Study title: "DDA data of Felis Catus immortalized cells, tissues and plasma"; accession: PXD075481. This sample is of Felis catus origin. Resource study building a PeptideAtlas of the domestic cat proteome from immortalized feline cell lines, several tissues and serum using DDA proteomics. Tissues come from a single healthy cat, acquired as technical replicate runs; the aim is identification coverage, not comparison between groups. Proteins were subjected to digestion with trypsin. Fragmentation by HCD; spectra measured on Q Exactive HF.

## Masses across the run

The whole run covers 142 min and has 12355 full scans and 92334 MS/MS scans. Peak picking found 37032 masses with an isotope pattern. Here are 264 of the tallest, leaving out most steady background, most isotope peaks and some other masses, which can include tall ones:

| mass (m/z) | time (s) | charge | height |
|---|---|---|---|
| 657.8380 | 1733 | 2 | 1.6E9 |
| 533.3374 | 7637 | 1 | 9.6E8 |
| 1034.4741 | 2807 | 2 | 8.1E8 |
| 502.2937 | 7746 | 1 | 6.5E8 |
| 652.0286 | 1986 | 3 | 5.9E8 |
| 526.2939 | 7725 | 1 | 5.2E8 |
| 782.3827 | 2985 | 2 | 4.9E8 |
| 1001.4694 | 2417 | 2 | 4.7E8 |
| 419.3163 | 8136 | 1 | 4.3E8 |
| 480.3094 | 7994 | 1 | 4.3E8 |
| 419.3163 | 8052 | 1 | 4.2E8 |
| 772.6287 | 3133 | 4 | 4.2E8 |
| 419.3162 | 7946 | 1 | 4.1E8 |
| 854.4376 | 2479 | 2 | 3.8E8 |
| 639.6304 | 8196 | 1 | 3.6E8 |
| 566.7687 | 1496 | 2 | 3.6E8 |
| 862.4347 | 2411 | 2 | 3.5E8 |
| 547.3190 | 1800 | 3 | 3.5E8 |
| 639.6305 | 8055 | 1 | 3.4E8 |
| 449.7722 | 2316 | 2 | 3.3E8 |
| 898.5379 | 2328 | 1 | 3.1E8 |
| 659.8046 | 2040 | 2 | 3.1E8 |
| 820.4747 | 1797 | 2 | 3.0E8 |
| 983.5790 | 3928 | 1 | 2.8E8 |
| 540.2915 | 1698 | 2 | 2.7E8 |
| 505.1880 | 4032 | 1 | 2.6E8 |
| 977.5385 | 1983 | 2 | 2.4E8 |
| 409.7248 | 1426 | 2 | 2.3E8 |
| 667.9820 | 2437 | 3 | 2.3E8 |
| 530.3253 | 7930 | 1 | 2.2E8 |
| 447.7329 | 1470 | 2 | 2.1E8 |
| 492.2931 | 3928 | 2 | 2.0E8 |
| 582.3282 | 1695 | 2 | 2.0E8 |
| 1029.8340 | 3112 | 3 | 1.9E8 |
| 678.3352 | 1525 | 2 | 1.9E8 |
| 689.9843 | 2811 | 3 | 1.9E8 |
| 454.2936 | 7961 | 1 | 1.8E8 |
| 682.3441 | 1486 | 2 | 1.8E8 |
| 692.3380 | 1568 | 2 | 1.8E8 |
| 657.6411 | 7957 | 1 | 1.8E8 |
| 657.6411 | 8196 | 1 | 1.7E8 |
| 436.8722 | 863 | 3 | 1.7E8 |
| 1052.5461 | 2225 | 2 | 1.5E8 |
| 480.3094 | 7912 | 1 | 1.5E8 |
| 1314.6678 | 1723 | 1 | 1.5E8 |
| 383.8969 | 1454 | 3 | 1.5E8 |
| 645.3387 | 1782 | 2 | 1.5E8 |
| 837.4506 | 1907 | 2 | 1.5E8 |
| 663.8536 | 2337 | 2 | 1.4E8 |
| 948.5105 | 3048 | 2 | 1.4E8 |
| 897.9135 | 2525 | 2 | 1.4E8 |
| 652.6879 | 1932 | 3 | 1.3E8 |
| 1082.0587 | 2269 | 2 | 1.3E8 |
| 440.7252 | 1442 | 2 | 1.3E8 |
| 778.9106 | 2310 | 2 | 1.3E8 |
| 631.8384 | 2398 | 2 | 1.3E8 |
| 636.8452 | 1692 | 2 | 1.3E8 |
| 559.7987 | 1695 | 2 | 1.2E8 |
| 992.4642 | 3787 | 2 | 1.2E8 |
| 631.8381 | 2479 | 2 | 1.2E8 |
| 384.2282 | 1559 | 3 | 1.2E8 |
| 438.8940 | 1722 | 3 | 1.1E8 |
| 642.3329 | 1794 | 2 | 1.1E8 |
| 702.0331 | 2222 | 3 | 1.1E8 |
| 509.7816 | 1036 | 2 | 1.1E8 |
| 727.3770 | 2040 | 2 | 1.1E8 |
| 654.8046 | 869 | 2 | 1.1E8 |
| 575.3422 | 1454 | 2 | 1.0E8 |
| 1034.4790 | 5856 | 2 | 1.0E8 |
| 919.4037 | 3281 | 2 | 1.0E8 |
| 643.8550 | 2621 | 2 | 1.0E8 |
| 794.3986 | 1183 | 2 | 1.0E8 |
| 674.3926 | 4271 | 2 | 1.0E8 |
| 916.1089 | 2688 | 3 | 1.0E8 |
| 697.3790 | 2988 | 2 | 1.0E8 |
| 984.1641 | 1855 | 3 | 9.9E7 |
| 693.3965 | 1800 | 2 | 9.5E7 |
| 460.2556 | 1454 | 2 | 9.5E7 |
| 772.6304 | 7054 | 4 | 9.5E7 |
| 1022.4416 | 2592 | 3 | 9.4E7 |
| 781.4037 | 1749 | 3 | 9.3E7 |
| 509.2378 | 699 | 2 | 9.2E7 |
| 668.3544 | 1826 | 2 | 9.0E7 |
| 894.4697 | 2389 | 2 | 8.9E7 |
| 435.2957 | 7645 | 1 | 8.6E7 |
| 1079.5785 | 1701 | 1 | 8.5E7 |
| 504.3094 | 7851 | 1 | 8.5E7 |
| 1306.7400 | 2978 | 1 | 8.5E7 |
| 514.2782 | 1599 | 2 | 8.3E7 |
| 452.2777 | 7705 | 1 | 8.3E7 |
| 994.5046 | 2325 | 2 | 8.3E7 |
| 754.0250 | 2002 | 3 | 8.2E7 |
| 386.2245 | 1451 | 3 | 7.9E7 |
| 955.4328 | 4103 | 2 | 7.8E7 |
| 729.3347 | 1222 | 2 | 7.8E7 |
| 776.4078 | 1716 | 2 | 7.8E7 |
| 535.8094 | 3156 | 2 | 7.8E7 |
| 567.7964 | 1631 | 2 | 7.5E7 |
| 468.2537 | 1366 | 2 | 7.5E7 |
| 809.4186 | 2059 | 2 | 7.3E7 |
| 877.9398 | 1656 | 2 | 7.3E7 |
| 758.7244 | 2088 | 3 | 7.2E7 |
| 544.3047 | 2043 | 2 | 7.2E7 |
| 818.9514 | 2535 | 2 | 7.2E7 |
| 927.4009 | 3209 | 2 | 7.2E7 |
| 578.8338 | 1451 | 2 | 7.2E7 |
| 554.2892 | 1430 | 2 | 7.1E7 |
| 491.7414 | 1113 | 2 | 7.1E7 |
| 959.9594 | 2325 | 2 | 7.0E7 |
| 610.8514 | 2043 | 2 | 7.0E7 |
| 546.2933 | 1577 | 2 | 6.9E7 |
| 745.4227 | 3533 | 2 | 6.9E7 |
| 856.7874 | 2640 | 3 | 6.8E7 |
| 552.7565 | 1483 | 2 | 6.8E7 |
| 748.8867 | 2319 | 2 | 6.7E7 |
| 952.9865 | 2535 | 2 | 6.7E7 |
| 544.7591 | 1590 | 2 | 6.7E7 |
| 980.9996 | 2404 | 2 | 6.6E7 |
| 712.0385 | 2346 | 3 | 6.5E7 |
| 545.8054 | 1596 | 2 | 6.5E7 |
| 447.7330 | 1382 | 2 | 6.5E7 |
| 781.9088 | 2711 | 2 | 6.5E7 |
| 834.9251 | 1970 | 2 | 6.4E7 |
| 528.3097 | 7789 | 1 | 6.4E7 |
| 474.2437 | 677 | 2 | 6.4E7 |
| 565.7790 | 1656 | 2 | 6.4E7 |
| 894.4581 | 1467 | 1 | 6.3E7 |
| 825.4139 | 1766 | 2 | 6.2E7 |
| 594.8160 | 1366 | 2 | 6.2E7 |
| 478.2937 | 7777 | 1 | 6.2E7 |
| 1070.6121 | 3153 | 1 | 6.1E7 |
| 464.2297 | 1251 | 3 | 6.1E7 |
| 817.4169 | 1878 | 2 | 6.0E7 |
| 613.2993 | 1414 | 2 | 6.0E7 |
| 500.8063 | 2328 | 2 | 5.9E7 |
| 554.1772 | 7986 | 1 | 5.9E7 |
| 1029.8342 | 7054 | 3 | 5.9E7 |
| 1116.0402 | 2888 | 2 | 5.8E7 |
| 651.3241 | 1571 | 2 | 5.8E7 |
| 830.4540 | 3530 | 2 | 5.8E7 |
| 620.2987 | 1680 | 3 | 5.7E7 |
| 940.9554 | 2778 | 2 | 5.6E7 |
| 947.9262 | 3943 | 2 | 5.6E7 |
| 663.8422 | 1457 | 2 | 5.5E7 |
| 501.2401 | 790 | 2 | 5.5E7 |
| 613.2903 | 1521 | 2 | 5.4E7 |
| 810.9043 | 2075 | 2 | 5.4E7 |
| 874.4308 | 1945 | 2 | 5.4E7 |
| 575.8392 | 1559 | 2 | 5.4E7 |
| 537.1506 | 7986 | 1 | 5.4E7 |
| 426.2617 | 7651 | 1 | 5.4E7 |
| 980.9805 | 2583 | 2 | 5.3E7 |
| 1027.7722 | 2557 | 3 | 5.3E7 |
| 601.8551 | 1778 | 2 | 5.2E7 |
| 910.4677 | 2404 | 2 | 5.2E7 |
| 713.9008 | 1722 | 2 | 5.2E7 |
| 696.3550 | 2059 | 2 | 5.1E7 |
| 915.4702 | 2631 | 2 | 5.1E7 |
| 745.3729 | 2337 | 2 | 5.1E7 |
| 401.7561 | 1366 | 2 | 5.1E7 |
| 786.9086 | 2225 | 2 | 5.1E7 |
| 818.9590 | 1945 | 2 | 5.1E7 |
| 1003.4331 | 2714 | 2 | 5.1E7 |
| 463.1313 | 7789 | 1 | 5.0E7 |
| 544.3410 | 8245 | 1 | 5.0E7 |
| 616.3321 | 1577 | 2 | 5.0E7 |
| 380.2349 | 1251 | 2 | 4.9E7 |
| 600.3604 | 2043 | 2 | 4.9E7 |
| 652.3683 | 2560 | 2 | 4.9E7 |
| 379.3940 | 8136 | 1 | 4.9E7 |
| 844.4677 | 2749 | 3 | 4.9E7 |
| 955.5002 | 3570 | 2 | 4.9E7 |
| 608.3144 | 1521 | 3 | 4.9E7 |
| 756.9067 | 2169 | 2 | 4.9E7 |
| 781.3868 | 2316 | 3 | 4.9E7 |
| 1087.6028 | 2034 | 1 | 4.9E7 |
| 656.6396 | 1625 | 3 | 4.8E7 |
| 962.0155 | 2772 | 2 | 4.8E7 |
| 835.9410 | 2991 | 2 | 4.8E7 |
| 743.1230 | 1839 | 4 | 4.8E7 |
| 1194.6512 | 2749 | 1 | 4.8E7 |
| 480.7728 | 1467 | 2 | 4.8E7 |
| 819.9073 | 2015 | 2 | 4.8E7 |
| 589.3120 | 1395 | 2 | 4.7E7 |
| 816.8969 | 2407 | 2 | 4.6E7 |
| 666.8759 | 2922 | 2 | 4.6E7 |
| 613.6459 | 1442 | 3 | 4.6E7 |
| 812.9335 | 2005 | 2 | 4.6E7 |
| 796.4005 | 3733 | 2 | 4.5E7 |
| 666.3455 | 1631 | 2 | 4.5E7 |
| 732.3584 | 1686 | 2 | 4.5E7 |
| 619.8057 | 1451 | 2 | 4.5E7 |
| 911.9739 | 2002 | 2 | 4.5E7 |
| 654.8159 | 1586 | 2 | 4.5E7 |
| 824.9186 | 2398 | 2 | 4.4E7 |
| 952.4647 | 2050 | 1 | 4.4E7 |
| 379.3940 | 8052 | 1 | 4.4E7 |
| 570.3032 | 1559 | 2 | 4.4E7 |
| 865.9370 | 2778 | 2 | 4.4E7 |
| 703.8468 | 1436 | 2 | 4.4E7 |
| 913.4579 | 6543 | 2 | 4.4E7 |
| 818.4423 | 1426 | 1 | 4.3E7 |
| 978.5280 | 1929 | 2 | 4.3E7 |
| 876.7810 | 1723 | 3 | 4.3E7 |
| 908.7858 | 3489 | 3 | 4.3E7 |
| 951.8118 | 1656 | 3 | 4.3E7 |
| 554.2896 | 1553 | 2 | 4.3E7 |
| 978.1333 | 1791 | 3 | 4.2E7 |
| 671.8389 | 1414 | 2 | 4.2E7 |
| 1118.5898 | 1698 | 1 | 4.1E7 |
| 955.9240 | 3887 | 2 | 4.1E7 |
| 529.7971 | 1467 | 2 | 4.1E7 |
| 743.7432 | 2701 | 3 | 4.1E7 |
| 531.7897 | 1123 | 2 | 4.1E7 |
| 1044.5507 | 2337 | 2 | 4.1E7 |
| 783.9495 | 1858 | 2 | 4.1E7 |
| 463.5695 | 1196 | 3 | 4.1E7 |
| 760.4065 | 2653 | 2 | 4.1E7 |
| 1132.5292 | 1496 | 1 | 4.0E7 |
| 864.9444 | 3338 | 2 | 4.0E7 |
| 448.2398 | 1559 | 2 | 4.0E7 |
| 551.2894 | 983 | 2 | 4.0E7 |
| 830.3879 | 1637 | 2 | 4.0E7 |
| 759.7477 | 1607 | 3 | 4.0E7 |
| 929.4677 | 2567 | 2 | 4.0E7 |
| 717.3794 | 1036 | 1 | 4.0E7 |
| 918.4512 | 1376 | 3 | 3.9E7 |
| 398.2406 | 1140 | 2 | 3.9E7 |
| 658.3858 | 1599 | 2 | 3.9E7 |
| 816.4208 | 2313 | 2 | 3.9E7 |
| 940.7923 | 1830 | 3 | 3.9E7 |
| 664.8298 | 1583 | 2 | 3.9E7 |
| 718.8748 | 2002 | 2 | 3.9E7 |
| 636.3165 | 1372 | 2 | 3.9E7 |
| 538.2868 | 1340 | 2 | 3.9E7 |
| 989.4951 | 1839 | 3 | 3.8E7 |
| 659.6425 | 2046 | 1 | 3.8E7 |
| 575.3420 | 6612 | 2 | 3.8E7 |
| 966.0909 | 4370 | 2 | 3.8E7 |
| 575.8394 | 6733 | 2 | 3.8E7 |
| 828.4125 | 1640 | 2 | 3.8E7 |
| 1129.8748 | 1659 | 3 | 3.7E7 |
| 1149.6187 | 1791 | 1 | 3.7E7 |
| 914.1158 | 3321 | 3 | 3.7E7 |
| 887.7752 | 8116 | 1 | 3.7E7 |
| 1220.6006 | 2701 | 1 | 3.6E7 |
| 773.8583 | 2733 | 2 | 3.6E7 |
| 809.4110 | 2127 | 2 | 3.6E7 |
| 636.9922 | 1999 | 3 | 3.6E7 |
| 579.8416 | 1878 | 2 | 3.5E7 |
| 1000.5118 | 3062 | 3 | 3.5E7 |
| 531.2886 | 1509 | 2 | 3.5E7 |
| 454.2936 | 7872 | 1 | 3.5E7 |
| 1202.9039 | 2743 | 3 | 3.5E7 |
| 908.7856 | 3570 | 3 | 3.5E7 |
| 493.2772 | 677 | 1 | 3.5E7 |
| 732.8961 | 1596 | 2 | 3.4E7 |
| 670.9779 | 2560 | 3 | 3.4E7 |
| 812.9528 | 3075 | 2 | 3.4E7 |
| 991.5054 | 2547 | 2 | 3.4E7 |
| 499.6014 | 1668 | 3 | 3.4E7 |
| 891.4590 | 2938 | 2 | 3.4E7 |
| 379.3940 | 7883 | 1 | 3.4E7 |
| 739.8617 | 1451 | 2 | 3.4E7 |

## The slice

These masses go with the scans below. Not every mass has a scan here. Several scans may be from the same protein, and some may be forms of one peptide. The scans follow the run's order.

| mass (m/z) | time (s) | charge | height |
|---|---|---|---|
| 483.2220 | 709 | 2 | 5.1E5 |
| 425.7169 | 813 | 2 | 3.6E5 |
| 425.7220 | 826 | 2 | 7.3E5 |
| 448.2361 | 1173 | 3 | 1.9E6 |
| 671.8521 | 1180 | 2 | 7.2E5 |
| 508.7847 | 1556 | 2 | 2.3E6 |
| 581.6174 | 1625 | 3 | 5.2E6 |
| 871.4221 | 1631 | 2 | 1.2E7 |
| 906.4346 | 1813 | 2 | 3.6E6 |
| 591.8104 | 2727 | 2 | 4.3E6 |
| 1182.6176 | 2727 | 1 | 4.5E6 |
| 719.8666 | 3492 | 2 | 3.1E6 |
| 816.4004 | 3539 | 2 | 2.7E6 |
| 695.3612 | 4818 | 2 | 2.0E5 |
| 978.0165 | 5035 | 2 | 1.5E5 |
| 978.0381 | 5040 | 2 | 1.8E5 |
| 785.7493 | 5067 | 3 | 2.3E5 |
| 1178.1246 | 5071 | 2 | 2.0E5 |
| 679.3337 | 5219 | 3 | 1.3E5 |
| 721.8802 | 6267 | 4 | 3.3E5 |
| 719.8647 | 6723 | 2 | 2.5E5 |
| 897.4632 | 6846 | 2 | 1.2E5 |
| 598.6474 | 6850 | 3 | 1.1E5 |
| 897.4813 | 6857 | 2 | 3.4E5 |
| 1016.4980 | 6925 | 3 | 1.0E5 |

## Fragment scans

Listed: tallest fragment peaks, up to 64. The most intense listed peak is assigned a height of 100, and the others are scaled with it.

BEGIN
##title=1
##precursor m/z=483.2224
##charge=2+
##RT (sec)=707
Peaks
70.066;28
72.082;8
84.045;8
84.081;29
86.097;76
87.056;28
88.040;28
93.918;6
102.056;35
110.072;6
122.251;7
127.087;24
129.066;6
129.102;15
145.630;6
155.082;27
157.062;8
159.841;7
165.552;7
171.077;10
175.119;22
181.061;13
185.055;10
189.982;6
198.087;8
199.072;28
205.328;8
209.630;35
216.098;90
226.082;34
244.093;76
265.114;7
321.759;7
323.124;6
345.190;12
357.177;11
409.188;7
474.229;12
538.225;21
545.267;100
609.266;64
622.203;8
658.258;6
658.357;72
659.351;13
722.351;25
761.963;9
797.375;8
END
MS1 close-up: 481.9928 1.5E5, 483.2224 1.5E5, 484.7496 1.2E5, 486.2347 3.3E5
Peptide: NEIAEM[Oxidation]SR
Chance of being right: 0.99
Protein: Keratin, type II cytoskeletal 7 (KRT7, A0ABI8AL73) (or a close relative)
Peak assignments:
* 545.267 = y5-CH4SO
* 216.098 = a2
* 86.097 = immonium L/I
* 244.093 = b2
* 658.357 = y6-CH4SO
* 609.266 = y5
* 102.056 = immonium E
* 226.082 = b2-H2O
* 87.056 = a1
* 722.351 = y6
* 175.119 = y1
* 538.225 = y4
* 345.190 = y3-CH4SO
* 474.229 = y4-CH4SO
* 357.177 = b3
* 84.045 = immonium E-H2O
* 409.188 = y3

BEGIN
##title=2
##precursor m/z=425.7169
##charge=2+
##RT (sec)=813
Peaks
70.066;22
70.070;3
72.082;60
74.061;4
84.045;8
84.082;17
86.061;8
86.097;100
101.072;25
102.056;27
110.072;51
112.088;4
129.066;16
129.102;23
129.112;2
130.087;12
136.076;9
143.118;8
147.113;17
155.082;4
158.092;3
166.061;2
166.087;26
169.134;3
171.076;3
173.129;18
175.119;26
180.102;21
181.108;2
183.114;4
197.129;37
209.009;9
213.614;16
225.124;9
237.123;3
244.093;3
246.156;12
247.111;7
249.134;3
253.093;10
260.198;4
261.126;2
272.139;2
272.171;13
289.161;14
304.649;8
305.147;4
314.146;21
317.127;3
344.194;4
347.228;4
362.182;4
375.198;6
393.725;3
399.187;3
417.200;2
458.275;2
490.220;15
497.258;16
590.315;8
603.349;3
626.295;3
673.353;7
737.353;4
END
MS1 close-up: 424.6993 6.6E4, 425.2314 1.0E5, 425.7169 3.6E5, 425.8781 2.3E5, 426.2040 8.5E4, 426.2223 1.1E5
Peptide: LM[Oxidation]DQSLK
Chance of being right: 0.98
Protein: Tropomyosin 3 (TPM3, A0ABI7ZJ59)
Peak assignments:
* 86.097 = immonium L/I
* 197.129 = b2-CH4SO
* 101.072 = immonium Q
* 129.102 = y1-H2O
* 147.113 = y1
* 84.082 = immonium K-NH3
* 130.087 = y1-NH3
* 590.315 = y5
* 84.045 = immonium Q-NH3
* 673.353 = y6-CH4SO
* 737.353 = y6
* 347.228 = y3
* 260.198 = y2
* 393.725 = precursor-CH4SO 2+
* 417.200 = precursor-NH3 2+
* 261.126 = b2

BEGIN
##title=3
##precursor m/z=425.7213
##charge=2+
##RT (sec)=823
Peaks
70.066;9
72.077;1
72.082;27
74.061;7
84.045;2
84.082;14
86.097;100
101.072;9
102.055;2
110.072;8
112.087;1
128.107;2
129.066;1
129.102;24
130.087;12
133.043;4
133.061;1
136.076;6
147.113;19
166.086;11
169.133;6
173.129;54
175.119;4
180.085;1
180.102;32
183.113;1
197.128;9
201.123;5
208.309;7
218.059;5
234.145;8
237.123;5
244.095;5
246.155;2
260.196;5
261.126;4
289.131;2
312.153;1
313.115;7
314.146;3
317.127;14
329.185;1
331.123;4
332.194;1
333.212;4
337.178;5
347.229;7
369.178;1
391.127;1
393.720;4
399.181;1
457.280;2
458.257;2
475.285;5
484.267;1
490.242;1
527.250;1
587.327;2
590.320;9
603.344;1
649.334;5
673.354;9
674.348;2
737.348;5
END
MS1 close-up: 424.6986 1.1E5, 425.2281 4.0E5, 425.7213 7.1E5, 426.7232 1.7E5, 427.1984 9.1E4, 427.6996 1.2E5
The same precursor as scan 2 and at about the same time. The peaks in common include scan 2's b2, y1, y2, y3, y5 and y6.
Peptide: LM[Oxidation]DQSLK
Chance of being right: 0.99
Protein: Tropomyosin 3 (TPM3, A0ABI7ZJ59)
Peak assignments:
* 86.097 = immonium L/I
* 129.102 = y1-H2O
* 147.113 = y1
* 84.082 = immonium K-NH3
* 130.087 = y1-NH3
* 197.128 = b2-CH4SO
* 673.354 = y6-CH4SO
* 590.320 = y5
* 101.072 = immonium Q
* 313.115 = int. DQS-H2O
* 347.229 = y3
* 475.285 = y4
* 260.196 = y2
* 737.348 = y6
* 337.178 = y6-CH4SO 2+
* 331.123 = int. DQS
* 261.126 = b2
* 393.720 = precursor-CH4SO 2+
* 84.045 = immonium Q-NH3
* 457.280 = y4-H2O
* 458.257 = y4-NH3
* 312.153 = b3-CH4SO
* 391.127 = int. M[Oxidation]DQ
* 369.178 = y6 2+

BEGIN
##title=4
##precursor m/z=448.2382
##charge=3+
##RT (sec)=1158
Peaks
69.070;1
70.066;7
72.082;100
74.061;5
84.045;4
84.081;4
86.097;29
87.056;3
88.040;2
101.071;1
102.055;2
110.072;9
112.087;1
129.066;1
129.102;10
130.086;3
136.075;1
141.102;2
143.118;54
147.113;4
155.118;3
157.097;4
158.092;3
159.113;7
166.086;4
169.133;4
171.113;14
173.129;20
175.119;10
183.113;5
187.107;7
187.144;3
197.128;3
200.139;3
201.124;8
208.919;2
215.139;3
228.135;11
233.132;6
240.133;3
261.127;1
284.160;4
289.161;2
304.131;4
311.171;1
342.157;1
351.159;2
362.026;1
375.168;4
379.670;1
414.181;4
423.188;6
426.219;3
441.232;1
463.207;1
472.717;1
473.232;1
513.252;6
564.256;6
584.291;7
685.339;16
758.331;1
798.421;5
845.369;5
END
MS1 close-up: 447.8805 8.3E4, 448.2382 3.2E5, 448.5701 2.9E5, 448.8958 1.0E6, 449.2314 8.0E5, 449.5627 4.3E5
Peptide: AVAGVM[Oxidation]ITASHNR
Chance of being right: 0.99
Protein: Phosphoglucomutase 2 like 1 (PGM2L1, A0ABI7YCV8)
Peak assignments:
* 72.082 = immonium V
* 143.118 = a2
* 86.097 = immonium L/I
* 685.339 = y6
* 171.113 = b2
* 228.135 = int. VAG
* 175.119 = y1
* 129.102 = int. GV-CO
* 110.072 = immonium H
* 584.291 = y5
* 233.132 = int. M[Oxidation]I-CO
* 513.252 = y4
* 74.061 = immonium T
* 798.421 = y7
* 375.168 = int. AGVM[Oxidation]
* 304.131 = int. GVM[Oxidation]
* 157.097 = int. GV
* 197.128 = int. IT-H2O
* 426.219 = y3
* 87.056 = immonium N
* 158.092 = y1-NH3
* 187.144 = int. IT-CO
* 215.139 = int. IT
* 289.161 = y2
* 101.071 = int. AG-CO
* 473.232 = y8 2+
* 112.087 = immonium R-NH3
* 441.232 = y8-CH4SO 2+
* 261.127 = int. M[Oxidation]I
* 129.066 = int. AG
Probable second peptide in the scan: VSLTVSGHTC[Carbamidomethyl]QR/3 at m/z 448.90, with b2 187.107, y3 463.207, y4 564.256, y6 758.331, y7 845.369

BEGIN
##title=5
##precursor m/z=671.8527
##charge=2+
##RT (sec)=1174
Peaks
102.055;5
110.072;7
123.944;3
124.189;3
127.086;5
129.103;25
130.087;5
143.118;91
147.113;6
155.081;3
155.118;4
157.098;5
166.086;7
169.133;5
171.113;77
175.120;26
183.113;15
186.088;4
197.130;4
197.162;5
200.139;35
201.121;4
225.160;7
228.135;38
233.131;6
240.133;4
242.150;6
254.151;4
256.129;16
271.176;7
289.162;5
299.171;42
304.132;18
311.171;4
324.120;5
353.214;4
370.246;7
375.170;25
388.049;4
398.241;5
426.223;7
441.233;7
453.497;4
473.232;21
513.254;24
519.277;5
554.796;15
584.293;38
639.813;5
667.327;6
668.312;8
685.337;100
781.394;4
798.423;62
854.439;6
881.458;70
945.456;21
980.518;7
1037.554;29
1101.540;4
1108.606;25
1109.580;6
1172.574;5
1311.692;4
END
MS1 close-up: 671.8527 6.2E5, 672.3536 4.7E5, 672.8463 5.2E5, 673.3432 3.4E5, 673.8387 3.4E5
The same neutral mass as scan 4, at another charge and at about the same time. Shared peaks include that scan's y1, y2, y3, y4, y5, y6, y7 and y8 2+.
Peptide: AVAGVM[Oxidation]ITASHNR
Chance of being right: 0.99
Protein: Phosphoglucomutase 2 like 1 (PGM2L1, A0ABI7YCV8)
Peak assignments:
* 685.337 = y6
* 143.118 = a2
* 171.113 = b2
* 881.458 = y8-CH4SO
* 798.423 = y7
* 299.171 = b4
* 228.135 = int. VAG
* 584.293 = y5
* 1037.554 = y10-CH4SO
* 175.120 = y1
* 375.170 = int. AGVM[Oxidation]
* 129.103 = int. GV-CO
* 513.254 = y4
* 473.232 = y8 2+
* 945.456 = y8
* 304.132 = int. GVM[Oxidation]
* 668.312 = y6-NH3
* 370.246 = a5
* 271.176 = a4
* 110.072 = immonium H
* 426.223 = y3
* 441.233 = y8-CH4SO 2+
* 242.150 = b3
* 667.327 = y6-H2O
* 398.241 = b5
* 1172.574 = y11
* 289.162 = y2
* 157.098 = int. GV
* 781.394 = y7-NH3
* 1101.540 = y10

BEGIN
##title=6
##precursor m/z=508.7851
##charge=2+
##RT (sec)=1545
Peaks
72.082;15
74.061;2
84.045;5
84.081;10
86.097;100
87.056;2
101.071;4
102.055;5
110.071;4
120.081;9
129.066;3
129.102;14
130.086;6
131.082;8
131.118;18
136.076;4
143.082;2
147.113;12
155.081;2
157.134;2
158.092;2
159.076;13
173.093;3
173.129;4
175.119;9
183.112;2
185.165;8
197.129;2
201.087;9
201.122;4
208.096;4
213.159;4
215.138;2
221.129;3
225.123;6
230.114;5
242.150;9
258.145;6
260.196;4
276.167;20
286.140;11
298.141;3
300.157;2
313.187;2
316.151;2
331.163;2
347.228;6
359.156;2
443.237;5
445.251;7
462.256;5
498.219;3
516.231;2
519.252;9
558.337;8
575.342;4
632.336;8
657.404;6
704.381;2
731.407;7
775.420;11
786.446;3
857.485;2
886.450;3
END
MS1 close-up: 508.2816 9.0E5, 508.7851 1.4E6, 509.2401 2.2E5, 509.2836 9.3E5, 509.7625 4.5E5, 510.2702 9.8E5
Peptide: LQAEIDSIK
Chance of being right: 0.99
Protein: Keratin, type II cytoskeletal 7 (KRT7, A0ABI8AL73) (or a close relative)
Peak assignments:
* 86.097 = immonium L/I
* 129.102 = y1-H2O
* 147.113 = y1
* 775.420 = y7
* 84.081 = immonium K-NH3
* 242.150 = b2
* 347.228 = y3
* 130.086 = y1-NH3
* 225.123 = b2-NH3
* 102.055 = immonium E
* 462.256 = y4
* 443.237 = y8-H2O 2+
* 84.045 = immonium E-H2O
* 101.071 = immonium Q
* 575.342 = y5
* 260.196 = y2
* 886.450 = y8-NH3
* 298.141 = int. IDS-H2O
* 316.151 = int. IDS
* 704.381 = y6
* 313.187 = b3

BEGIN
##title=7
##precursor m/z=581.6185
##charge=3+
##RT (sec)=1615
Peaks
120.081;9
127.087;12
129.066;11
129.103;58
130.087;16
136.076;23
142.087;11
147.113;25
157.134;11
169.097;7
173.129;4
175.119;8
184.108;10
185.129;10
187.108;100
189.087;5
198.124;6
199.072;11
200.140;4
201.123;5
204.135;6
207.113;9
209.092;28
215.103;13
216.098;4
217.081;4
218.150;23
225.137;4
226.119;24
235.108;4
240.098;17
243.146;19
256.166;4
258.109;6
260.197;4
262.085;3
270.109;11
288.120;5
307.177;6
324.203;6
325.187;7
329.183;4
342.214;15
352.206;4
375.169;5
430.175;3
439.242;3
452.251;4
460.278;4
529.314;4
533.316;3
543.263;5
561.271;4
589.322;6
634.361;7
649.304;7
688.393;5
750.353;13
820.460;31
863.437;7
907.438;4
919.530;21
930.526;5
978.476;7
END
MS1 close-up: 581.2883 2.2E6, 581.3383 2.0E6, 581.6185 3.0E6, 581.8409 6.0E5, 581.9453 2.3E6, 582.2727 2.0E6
Peptide: DVDTAYM[Oxidation]NKVELEAK selected as M+1
Chance of being right: 0.99
Protein: Keratin, type II cytoskeletal 7 (KRT7, A0ABI8AL73) (or a close relative)
Peak assignments:
* 187.108 = a2
* 129.103 = y1-H2O
* 147.113 = y1
* 136.076 = immonium Y
* 218.150 = y2
* 130.087 = y1-NH3
* 342.214 = int. NKV
* 215.103 = b2
* 270.109 = int. DTA-H2O
* 589.322 = y5
* 288.120 = int. DTA
* 930.526 = y8
* 688.393 = y6
* 201.123 = y2-NH3
* 329.183 = y3-H2O
* 460.278 = y4
* 200.140 = y2-H2O

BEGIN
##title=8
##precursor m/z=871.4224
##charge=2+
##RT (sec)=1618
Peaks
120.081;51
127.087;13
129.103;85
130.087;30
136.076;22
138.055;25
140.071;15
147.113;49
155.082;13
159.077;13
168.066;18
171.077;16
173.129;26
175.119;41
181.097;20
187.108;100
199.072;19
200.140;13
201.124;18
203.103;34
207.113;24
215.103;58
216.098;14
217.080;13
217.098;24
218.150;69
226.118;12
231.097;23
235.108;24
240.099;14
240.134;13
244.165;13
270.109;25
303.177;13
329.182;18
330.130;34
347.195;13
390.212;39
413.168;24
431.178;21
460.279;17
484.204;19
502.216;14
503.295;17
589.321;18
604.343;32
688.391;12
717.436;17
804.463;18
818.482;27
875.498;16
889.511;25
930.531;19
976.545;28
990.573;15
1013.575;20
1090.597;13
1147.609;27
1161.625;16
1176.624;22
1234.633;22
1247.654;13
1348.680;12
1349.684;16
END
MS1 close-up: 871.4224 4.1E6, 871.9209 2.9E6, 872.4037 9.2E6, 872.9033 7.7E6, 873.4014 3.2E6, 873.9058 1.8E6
Peptide: DVDTAYM[Oxidation]NKVELEAK
Chance of being right: 0.99
Protein: Keratin, type II cytoskeletal 7 (KRT7, A0ABI8AL73) (or a close relative)
Peak assignments:
* 187.108 = a2
* 129.103 = y1-H2O
* 218.150 = y2
* 215.103 = b2
* 147.113 = y1
* 330.130 = b3
* 130.087 = y1-NH3
* 413.168 = b4-H2O
* 136.076 = immonium Y
* 1176.624 = y10-CH4SO
* 431.178 = b4
* 484.204 = b5-H2O
* 930.531 = y8
* 329.182 = y3-H2O
* 589.321 = y5
* 201.124 = y2-NH3
* 460.279 = y4
* 502.216 = b5
* 347.195 = y3
* 200.140 = y2-H2O
* 688.391 = y6
Probable second peptide in the scan: FSGTNSGNTATLSISGAR/2 at m/z 870.93, with y1 175.119, b2 235.108, y3 303.177, y4 390.212, y5 503.295, y8 804.463, y9 875.498, y10 976.545, y12 1147.609, y14 1348.680

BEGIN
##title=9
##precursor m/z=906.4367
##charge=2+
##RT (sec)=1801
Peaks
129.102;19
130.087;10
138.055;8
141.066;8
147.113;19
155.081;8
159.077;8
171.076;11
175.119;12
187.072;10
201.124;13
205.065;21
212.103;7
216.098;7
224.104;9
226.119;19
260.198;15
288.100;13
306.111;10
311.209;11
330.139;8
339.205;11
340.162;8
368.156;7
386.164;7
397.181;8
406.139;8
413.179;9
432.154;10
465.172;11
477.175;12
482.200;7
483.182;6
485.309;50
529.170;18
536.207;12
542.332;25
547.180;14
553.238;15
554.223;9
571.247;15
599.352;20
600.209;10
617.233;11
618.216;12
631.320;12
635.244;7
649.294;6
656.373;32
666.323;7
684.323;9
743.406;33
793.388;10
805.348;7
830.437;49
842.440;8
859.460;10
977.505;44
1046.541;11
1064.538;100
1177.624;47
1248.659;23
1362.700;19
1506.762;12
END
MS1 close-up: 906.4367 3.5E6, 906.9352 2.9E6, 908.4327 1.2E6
Peptide: GTM[Oxidation]GSNALSFSSGGGPGAIK
Chance of being right: 0.99
Protein: Keratin, type II cytoskeletal 7 (KRT7, A0ABI8AL73) (or a close relative)
Peak assignments:
* 1064.538 = y12
* 485.309 = y5
* 830.437 = y10
* 1177.624 = y13
* 977.505 = y11
* 743.406 = y9
* 656.373 = y8
* 542.332 = y6
* 1248.659 = y14
* 205.065 = int. M[Oxidation]G
* 599.352 = y7
* 129.102 = y1-H2O
* 1362.700 = y15
* 147.113 = y1
* 226.119 = int. PGA
* 260.198 = y2
* 571.247 = b7-CH4SO
* 547.180 = b6-NH3
* 288.100 = b3-H2O
* 201.124 = int. LS
* 618.216 = b7-NH3
* 1506.762 = y17
* 339.205 = int. PGAI
* 617.233 = b7-H2O
* 432.154 = b5-H2O
* 306.111 = b3
* 130.087 = y1-NH3
* 406.139 = int. M[Oxidation]GSN
* 330.139 = int. GSNA
* 159.077 = b2
* 155.081 = int. GP
* 141.066 = b2-H2O
* 635.244 = b7
* 212.103 = int. GGP

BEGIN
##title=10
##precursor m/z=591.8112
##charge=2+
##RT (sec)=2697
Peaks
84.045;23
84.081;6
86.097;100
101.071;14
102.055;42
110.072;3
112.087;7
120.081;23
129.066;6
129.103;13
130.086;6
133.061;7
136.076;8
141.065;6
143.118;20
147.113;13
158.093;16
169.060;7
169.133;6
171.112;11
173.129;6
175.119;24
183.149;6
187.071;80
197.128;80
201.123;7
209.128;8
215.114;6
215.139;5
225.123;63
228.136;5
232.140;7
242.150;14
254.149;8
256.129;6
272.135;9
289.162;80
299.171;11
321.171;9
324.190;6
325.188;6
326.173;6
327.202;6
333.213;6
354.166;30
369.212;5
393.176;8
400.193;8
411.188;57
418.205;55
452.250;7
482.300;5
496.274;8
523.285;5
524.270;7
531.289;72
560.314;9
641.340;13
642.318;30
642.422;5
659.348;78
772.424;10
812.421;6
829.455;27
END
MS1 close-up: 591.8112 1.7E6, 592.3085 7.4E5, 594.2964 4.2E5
Peptide: [Gln->pyro-Glu]-QLEGLQLEGGR
Chance of being right: 0.99
Protein: Keratin, type II cytoskeletal 7 (KRT7, A0ABI8AL73) (or a close relative)
Peak assignments:
* 86.097 = immonium L/I
* 187.071 = int. EG
* 289.162 = y3
* 197.128 = a2
* 659.348 = y6
* 531.289 = y5
* 225.123 = b2
* 411.188 = b4
* 418.205 = y4
* 102.055 = immonium E
* 354.166 = b3
* 642.318 = y6-NH3
* 829.455 = y8
* 175.119 = y1
* 84.045 = a1
* 143.118 = int. GL-CO
* 158.093 = y1-NH3
* 242.150 = int. LQ
* 101.071 = immonium Q
* 641.340 = y6-H2O
* 299.171 = int. GLQ
* 171.112 = int. GL
* 272.135 = y3-NH3
* 321.171 = y6-H2O 2+
* 496.274 = a5
* 400.193 = y4-H2O
* 393.176 = b4-H2O
* 524.270 = b5
* 232.140 = y2
* 169.060 = int. EG-H2O
* 112.087 = immonium R-NH3
* 326.173 = a3
* 215.114 = y2-NH3
* 812.421 = y8-NH3

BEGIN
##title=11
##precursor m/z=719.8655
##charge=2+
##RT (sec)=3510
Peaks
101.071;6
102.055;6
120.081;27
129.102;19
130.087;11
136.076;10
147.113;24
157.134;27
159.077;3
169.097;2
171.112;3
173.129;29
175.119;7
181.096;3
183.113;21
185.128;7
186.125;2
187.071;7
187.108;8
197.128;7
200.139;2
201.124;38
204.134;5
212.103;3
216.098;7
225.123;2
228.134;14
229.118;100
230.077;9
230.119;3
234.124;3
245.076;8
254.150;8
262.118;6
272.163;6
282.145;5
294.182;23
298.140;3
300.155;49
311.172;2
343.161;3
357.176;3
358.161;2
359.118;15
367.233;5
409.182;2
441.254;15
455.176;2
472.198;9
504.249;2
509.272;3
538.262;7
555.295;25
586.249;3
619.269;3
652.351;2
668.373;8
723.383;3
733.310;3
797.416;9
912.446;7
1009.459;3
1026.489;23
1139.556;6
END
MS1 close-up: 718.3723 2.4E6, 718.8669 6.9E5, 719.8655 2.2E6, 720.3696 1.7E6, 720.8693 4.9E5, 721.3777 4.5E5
Peptide: LDALNDEINFFK
Chance of being right: 0.99
Protein: Keratin, type II cytoskeletal 7 (KRT7, A0ABI8AL73) (or a close relative)
Peak assignments:
* 229.118 = b2
* 300.155 = b3
* 201.124 = a2
* 120.081 = immonium F
* 157.134 = int. AL-CO
* 555.295 = y4
* 147.113 = y1
* 1026.489 = y8
* 294.182 = y2
* 129.102 = y1-H2O
* 441.254 = y3
* 359.118 = int. NDE
* 228.134 = int. LN
* 130.087 = y1-NH3
* 797.416 = y6
* 230.077 = int. ND
* 668.373 = y5
* 245.076 = int. DE
* 538.262 = y4-NH3
* 187.071 = int. DA
* 185.128 = int. AL
* 912.446 = y7
* 102.055 = immonium E
* 262.118 = int. NF
* 272.163 = a3
* 282.145 = b3-H2O
* 1009.459 = y8-NH3
* 159.077 = int. DA-CO
* 509.272 = b5-H2O
* 357.176 = int. EIN
* 343.161 = int. LND
* 234.124 = int. NF-CO
* 200.139 = int. LN-CO
* 504.249 = int. EINF
* 358.161 = int. DEI

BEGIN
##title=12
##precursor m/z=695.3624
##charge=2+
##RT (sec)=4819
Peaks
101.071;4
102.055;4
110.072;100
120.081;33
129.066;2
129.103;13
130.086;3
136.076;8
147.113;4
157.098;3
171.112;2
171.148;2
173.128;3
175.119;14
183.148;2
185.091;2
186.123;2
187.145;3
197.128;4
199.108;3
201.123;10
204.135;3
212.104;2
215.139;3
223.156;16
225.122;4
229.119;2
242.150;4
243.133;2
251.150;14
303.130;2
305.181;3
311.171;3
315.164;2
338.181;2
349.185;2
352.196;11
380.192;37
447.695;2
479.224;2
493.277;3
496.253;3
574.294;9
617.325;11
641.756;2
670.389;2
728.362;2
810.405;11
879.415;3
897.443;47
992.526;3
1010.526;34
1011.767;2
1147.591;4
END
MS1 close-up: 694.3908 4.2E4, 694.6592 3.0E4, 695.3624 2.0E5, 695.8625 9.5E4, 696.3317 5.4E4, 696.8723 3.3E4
Peptide: [Acetyl]-SIHLSSQVFSSR
Chance of being right: 0.99
Protein: Keratin, type II cytoskeletal 7 (KRT7, A0ABI8AL73) (or a close relative)
Peak assignments:
* 110.072 = immonium H
* 897.443 = y8
* 380.192 = b3
* 1010.526 = y9
* 120.081 = immonium F
* 223.156 = int. IH-CO
* 251.150 = int. IH
* 175.119 = y1
* 352.196 = a3
* 810.405 = y7
* 201.123 = int. LS
* 574.294 = y10 2+
* 101.071 = immonium Q
* 225.122 = b2-H2O
* 102.055 = a1
* 1147.591 = y10
* 173.128 = int. LS-CO
* 493.277 = b4
* 992.526 = y9-H2O
* 496.253 = y4
* 215.139 = a2
* 303.130 = int. SSQ
* 338.181 = int. HLS
* 479.224 = y4-NH3
* 349.185 = y3
* 243.133 = b2
* 315.164 = int. SQV

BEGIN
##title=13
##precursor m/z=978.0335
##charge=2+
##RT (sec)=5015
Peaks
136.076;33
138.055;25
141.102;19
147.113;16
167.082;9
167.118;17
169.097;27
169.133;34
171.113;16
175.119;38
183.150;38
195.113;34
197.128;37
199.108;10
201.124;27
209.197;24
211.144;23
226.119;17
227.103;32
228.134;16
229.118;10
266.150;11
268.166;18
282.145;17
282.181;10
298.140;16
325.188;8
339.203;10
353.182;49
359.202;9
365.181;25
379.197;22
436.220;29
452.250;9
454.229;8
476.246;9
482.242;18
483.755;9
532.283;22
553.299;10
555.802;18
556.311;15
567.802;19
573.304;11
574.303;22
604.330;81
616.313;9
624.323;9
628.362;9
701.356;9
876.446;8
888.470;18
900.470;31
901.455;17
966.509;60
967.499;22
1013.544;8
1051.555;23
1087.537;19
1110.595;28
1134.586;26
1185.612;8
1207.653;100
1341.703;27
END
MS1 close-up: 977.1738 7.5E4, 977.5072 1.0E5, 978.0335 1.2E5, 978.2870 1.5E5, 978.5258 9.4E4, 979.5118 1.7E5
Peptide: [Gln->pyro-Glu]-QVATAVTTLVEAAETQPSR
Chance of being right: 0.65
Other candidates: APLGARTHRPRDHDLSR [0.10]
Another sequence also explains some of the peaks.
Protein: Epiplakin 1 (EPPK1, A0ABI7VST6), if the peptide is right
Peak assignments (best match):
* 175.119 = y1
* 436.220 = b5-H2O
* 365.181 = b4-H2O
* 1087.537 = y10
* 282.145 = b3
* 553.299 = b6
* 359.202 = y3
* 454.229 = b5

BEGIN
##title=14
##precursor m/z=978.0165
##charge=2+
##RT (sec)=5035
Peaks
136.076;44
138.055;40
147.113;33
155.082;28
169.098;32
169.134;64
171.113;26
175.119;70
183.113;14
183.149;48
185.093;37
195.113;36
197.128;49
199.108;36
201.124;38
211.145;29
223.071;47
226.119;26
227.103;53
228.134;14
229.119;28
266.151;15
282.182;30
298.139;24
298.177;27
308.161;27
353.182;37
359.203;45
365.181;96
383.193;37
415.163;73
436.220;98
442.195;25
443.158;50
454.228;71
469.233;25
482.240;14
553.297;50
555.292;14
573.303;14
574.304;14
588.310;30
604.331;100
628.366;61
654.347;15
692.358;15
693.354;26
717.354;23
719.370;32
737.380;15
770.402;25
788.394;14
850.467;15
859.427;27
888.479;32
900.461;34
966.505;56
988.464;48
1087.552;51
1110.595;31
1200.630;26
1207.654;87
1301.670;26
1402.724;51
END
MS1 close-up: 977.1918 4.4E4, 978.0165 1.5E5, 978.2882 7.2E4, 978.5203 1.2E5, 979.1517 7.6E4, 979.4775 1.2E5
Peptide: [Gln->pyro-Glu]-QVATAVTTLVEAAETQPSR
Chance of being right: 0.99
Protein: Epiplakin 1 (EPPK1, A0ABI7VST6)
Peak assignments:
* 436.220 = b5-H2O
* 365.181 = b4-H2O
* 454.228 = b5
* 175.119 = y1
* 1402.724 = y13
* 1087.552 = y10
* 553.297 = b6
* 988.464 = y9
* 359.203 = y3
* 383.193 = b4
* 588.310 = y5
* 859.427 = y8
* 1200.630 = y11
* 693.354 = y13-NH3 2+
* 1301.670 = y12
* 717.354 = y6
* 737.380 = b8-H2O
* 850.467 = b9-H2O
* 654.347 = b7
* 788.394 = y7
* 183.113 = a2

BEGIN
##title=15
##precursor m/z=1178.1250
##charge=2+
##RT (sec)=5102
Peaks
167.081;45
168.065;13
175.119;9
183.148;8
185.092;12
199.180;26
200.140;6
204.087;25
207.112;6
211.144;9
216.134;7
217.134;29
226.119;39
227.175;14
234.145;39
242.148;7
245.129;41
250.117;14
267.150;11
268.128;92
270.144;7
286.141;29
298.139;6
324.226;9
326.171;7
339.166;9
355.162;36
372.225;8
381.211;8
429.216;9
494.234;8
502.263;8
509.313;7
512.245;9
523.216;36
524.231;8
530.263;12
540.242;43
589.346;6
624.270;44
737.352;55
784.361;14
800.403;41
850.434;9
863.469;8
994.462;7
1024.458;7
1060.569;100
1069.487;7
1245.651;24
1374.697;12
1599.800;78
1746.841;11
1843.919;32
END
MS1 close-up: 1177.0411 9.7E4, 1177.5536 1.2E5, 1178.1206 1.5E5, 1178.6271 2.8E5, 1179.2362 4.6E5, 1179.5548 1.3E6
Peptide: IIPSTPFPQEGQPLILTC[Carbamidomethyl]ESK
Chance of being right: 0.99
Protein: Cell adhesion molecule 2 (CADM2, A0ABI7VX82)
Peak assignments:
* 1060.569 = y9
* 268.128 = int. PST-H2O
* 1599.800 = y14
* 737.352 = y6
* 167.081 = int. PS-H2O
* 624.270 = y5
* 540.242 = int. PQEGQ
* 245.129 = int. PF
* 800.403 = y14 2+
* 234.145 = y2
* 226.119 = int. PQ
* 523.216 = y4
* 355.162 = int. PQE
* 1843.919 = y16
* 217.134 = int. PF-CO
* 286.141 = int. PST
* 199.180 = a2
* 1245.651 = y11
* 227.175 = b2
* 530.263 = int. PSTPF
* 1374.697 = y12
* 185.092 = int. PS
* 850.434 = y7
* 324.226 = b3
* 211.144 = int. IP
* 183.148 = int. IP-CO
* 216.134 = y2-H2O

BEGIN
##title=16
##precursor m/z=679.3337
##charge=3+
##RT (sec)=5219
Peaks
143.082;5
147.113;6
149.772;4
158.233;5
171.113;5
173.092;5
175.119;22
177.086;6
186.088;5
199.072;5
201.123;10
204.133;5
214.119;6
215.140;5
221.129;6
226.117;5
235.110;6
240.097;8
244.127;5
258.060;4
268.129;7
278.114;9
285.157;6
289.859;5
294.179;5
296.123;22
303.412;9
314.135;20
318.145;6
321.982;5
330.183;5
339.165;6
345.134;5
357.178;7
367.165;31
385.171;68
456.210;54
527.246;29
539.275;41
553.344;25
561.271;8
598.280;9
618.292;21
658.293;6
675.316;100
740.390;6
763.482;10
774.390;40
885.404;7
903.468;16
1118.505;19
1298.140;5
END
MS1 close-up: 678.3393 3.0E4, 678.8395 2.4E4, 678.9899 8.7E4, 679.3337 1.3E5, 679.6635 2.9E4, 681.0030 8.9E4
Peptide: none found

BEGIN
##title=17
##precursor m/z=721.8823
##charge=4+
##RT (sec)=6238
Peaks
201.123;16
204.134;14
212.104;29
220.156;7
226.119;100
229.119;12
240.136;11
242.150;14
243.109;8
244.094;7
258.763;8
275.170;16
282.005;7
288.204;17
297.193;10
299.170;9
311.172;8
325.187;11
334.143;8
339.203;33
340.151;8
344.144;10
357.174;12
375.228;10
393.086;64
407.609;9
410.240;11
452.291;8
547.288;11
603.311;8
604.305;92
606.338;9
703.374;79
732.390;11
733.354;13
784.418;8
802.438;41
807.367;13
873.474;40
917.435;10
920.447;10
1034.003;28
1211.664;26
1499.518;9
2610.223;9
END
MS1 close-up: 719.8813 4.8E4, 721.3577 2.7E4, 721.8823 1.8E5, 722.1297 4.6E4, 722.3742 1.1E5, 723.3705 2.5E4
Peptide: no reliable match

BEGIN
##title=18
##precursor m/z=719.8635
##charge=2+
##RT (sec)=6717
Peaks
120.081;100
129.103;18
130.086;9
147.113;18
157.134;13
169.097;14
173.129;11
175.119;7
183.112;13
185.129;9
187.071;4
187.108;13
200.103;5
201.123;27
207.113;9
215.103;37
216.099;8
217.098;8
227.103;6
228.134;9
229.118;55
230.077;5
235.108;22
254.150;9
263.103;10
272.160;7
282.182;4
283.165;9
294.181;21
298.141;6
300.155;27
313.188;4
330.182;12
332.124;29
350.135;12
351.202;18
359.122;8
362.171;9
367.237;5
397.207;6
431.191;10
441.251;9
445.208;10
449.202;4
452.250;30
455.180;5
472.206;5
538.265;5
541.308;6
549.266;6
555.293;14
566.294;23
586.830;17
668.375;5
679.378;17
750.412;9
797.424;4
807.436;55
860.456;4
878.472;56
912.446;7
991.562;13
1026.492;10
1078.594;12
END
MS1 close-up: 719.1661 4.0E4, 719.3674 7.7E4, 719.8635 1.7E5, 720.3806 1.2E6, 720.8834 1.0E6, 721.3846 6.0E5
Same precursor as scan 11, but 53 min later. Recurring here: that scan's y1, y2, y3, y4, y5, y6, y7 and y8.
Peptide: LDALNDEINFFK
Chance of being right: 0.99
Protein: Keratin, type II cytoskeletal 7 (KRT7, A0ABI8AL73) (or a close relative)
Peak assignments:
* 120.081 = immonium F
* 229.118 = b2
* 300.155 = b3
* 201.123 = a2
* 294.181 = y2
* 129.103 = y1-H2O
* 147.113 = y1
* 555.293 = y4
* 1026.492 = y8
* 130.086 = y1-NH3
* 441.251 = y3
* 359.122 = int. NDE
* 272.160 = a3
* 912.446 = y7
* 668.375 = y5
* 538.265 = y4-NH3
* 472.206 = int. LNDE
* 797.424 = y6
Probable second peptide in the scan: VDFSLAGALNTGFK/2 at m/z 720.38, with b2 215.103, y3 351.202, b3 362.171, b4 449.202, y4 452.250, y5 566.294, y6 679.378, y7 750.412, y8 807.436, y9 878.472, y10 991.562, y11 1078.594

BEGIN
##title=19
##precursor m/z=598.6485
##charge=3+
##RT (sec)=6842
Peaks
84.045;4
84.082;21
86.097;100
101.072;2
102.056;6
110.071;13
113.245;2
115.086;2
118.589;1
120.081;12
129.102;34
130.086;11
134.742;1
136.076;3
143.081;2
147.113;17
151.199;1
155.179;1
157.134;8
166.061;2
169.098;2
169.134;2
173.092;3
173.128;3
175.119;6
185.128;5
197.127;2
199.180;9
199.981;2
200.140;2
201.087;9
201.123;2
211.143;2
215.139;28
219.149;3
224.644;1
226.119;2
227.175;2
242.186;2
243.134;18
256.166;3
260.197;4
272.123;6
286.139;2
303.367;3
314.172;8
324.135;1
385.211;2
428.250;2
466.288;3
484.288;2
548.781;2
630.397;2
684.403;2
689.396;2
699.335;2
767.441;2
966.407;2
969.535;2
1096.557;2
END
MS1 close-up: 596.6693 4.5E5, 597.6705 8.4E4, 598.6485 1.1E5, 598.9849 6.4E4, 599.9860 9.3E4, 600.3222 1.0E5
Peptide: LEAAIAEAEEHGELALK
Chance of being right: 0.90
Protein: Keratin, type II cytoskeletal 7 (KRT7, A0ABI8AL73) (or a close relative)
Peak assignments:
* 86.097 = immonium L/I
* 129.102 = y1-H2O
* 215.139 = a2
* 84.082 = immonium K-NH3
* 243.134 = b2
* 147.113 = y1
* 110.071 = immonium H
* 130.086 = y1-NH3
* 201.087 = int. EA
* 314.172 = b3
* 157.134 = int. AI-CO
* 102.056 = immonium E
* 272.123 = int. EAA
* 185.128 = int. AI
* 84.045 = immonium E-H2O
* 260.197 = y2
* 173.092 = int. EA-CO
* 256.166 = int. AAI
* 242.186 = y2-H2O
* 385.211 = b4
* 548.781 = y10 2+
* 115.086 = int. AA-CO
* 767.441 = y7
* 1096.557 = y10
* 143.081 = int. AA

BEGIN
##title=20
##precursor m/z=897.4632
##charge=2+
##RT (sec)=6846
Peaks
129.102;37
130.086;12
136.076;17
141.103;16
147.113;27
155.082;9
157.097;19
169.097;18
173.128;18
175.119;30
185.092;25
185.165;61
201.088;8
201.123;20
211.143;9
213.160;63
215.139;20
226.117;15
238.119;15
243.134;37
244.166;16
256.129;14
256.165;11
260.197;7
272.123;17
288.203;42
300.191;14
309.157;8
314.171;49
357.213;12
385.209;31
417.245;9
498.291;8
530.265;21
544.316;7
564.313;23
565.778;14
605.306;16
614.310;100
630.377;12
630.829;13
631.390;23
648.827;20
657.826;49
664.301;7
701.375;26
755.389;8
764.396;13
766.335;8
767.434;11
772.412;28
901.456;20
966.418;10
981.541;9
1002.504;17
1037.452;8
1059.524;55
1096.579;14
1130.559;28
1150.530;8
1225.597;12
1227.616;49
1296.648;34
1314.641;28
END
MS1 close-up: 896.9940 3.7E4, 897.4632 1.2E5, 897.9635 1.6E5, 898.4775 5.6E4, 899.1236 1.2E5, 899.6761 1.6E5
The same neutral mass as scan 19, in a different charge state and at about the same time. Shared peaks include scan 19's b2, b3, b4, y1, y2, y7 and y10.
Peptide: LEAAIAEAEEHGELALK
Chance of being right: 0.99
Protein: Keratin, type II cytoskeletal 7 (KRT7, A0ABI8AL73) (or a close relative)
Peak assignments:
* 314.171 = b3
* 243.134 = b2
* 129.102 = y1-H2O
* 1296.648 = y12
* 385.209 = b4
* 147.113 = y1
* 215.139 = a2
* 648.827 = y12 2+
* 272.123 = int. EAA
* 1096.579 = y10
* 357.213 = a4
* 1225.597 = y11
* 130.086 = y1-NH3
* 630.377 = y6
* 767.434 = y7
* 256.165 = int. AAI
* 498.291 = b5
* 260.197 = y2

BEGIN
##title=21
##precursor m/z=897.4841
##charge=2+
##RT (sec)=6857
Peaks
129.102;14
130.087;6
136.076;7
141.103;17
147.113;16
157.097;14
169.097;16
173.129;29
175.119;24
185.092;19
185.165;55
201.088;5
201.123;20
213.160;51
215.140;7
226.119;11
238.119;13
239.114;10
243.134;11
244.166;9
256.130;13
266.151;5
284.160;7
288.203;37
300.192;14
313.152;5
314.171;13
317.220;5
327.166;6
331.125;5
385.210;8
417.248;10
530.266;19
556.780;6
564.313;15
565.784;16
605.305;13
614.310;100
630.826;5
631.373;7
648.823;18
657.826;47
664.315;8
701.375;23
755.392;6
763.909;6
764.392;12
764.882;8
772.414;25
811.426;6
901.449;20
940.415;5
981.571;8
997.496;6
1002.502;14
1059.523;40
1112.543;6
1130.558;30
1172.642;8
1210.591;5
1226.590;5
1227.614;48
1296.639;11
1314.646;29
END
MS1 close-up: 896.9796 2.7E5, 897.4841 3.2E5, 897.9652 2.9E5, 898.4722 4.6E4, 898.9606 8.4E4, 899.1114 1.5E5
Same neutral mass as scan 19, in a different charge state and at about the same time. Shared peaks include that scan's b2, b3, b4 and y1.
Peptide: LEAAIAEAEEHGELALK
Chance of being right: 0.65
Other candidates: QAAFREGLEQAVLYAK [0.10]
Another sequence also explains some of the peaks.
Protein: Keratin, type II cytoskeletal 7 (KRT7, A0ABI8AL73) (or a close relative), if the peptide is right
Peak assignments (best match):
* 648.823 = y12 2+
* 147.113 = y1
* 129.102 = y1-H2O
* 314.171 = b3
* 243.134 = b2
* 1296.639 = y12
* 385.210 = b4
* 215.140 = a2
* 130.087 = y1-NH3

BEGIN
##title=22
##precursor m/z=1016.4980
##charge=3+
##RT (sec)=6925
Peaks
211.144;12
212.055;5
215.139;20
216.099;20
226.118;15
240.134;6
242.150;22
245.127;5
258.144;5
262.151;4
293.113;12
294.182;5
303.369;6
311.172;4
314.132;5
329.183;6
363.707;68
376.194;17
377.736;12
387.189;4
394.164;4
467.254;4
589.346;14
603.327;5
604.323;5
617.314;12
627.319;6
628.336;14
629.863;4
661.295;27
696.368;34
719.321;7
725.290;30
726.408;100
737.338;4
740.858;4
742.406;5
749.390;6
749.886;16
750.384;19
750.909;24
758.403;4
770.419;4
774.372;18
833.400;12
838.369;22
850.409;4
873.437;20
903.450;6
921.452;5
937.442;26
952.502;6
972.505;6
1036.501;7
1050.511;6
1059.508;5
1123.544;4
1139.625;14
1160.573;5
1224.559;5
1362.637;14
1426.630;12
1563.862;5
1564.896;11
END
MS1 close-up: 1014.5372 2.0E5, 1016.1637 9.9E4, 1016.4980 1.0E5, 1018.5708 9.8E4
Peptide: TLYETELAELQSQISDTSVVLSM[Oxidation]DNSR selected as M+2
Chance of being right: 0.90
Protein: Keratin, type II cytoskeletal 7 (KRT7, A0ABI8AL73) (or a close relative)
Peak assignments:
* 725.290 = y6
* 661.295 = y12-H2O 2+
* 937.442 = y8
* 838.369 = y7
* 215.139 = b2
* 873.437 = y8-CH4SO
* 774.372 = y7-CH4SO
* 376.194 = y3
* 1426.630 = y13
* 719.321 = b6-H2O
* 1036.501 = y9
* 329.183 = int. LQS
* 972.505 = y9-CH4SO
* 903.450 = b8-H2O
* 1050.511 = b9
* 245.127 = y2-NH3
* 921.452 = b8
* 311.172 = int. LQS-H2O
* 1123.544 = y10
* 394.164 = int. YET
* 737.338 = b6
* 262.151 = y2
* 850.409 = b7

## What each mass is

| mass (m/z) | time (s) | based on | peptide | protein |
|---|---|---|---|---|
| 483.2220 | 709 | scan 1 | NEIAEM[Oxidation]SR | KRT7 (or a close relative) |
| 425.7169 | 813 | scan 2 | LM[Oxidation]DQSLK | TPM3 |
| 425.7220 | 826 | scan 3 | LM[Oxidation]DQSLK | TPM3 |
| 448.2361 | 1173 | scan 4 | AVAGVM[Oxidation]ITASHNR | PGM2L1 |
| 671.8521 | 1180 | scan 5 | AVAGVM[Oxidation]ITASHNR | PGM2L1 |
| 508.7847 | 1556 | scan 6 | LQAEIDSIK | KRT7 (or a close relative) |
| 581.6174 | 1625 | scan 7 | DVDTAYM[Oxidation]NKVELEAK selected as M+1 | KRT7 (or a close relative) |
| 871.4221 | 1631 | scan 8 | DVDTAYM[Oxidation]NKVELEAK | KRT7 (or a close relative) |
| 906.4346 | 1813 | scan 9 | GTM[Oxidation]GSNALSFSSGGGPGAIK | KRT7 (or a close relative) |
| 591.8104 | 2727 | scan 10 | [Gln->pyro-Glu]-QLEGLQLEGGR | KRT7 (or a close relative) |
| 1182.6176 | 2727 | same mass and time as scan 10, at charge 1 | [Gln->pyro-Glu]-QLEGLQLEGGR | KRT7 (or a close relative) |
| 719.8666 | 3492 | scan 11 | LDALNDEINFFK | KRT7 (or a close relative) |
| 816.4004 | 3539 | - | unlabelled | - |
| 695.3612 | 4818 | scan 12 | [Acetyl]-SIHLSSQVFSSR | KRT7 (or a close relative) |
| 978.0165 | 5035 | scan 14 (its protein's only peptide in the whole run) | [Gln->pyro-Glu]-QVATAVTTLVEAAETQPSR | EPPK1 (rests on one peptide) |
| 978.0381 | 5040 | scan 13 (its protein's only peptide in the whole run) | [Gln->pyro-Glu]-QVATAVTTLVEAAETQPSR (uncertain) | EPPK1, if the peptide is right (rests on one peptide) |
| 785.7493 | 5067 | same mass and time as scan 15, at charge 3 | IIPSTPFPQEGQPLILTC[Carbamidomethyl]ESK | CADM2 |
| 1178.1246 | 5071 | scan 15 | IIPSTPFPQEGQPLILTC[Carbamidomethyl]ESK | CADM2 |
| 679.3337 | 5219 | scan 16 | unlabelled | - |
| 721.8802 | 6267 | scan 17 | unlabelled | - |
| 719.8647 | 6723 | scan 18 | LDALNDEINFFK | KRT7 (or a close relative) |
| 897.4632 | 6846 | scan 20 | LEAAIAEAEEHGELALK | KRT7 (or a close relative) |
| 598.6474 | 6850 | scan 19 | LEAAIAEAEEHGELALK | KRT7 (or a close relative) |
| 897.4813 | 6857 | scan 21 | LEAAIAEAEEHGELALK (uncertain) | KRT7 (or a close relative), if the peptide is right |
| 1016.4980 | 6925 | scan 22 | TLYETELAELQSQISDTSVVLSM[Oxidation]DNSR selected as M+2 | KRT7 (or a close relative) |

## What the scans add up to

- Scans 1, 6, 7, 8, 9, 10, 11, 12, 18, 19, 20 and 22: 9 peptides of Keratin, type II cytoskeletal 7 (KRT7, A0ABI8AL73). These scans cover residues 2-13, 153-163, 202-255, 308-315, 320-328, 334-350 and 435-454 of its 470 residues. Scan 21 may belong here too.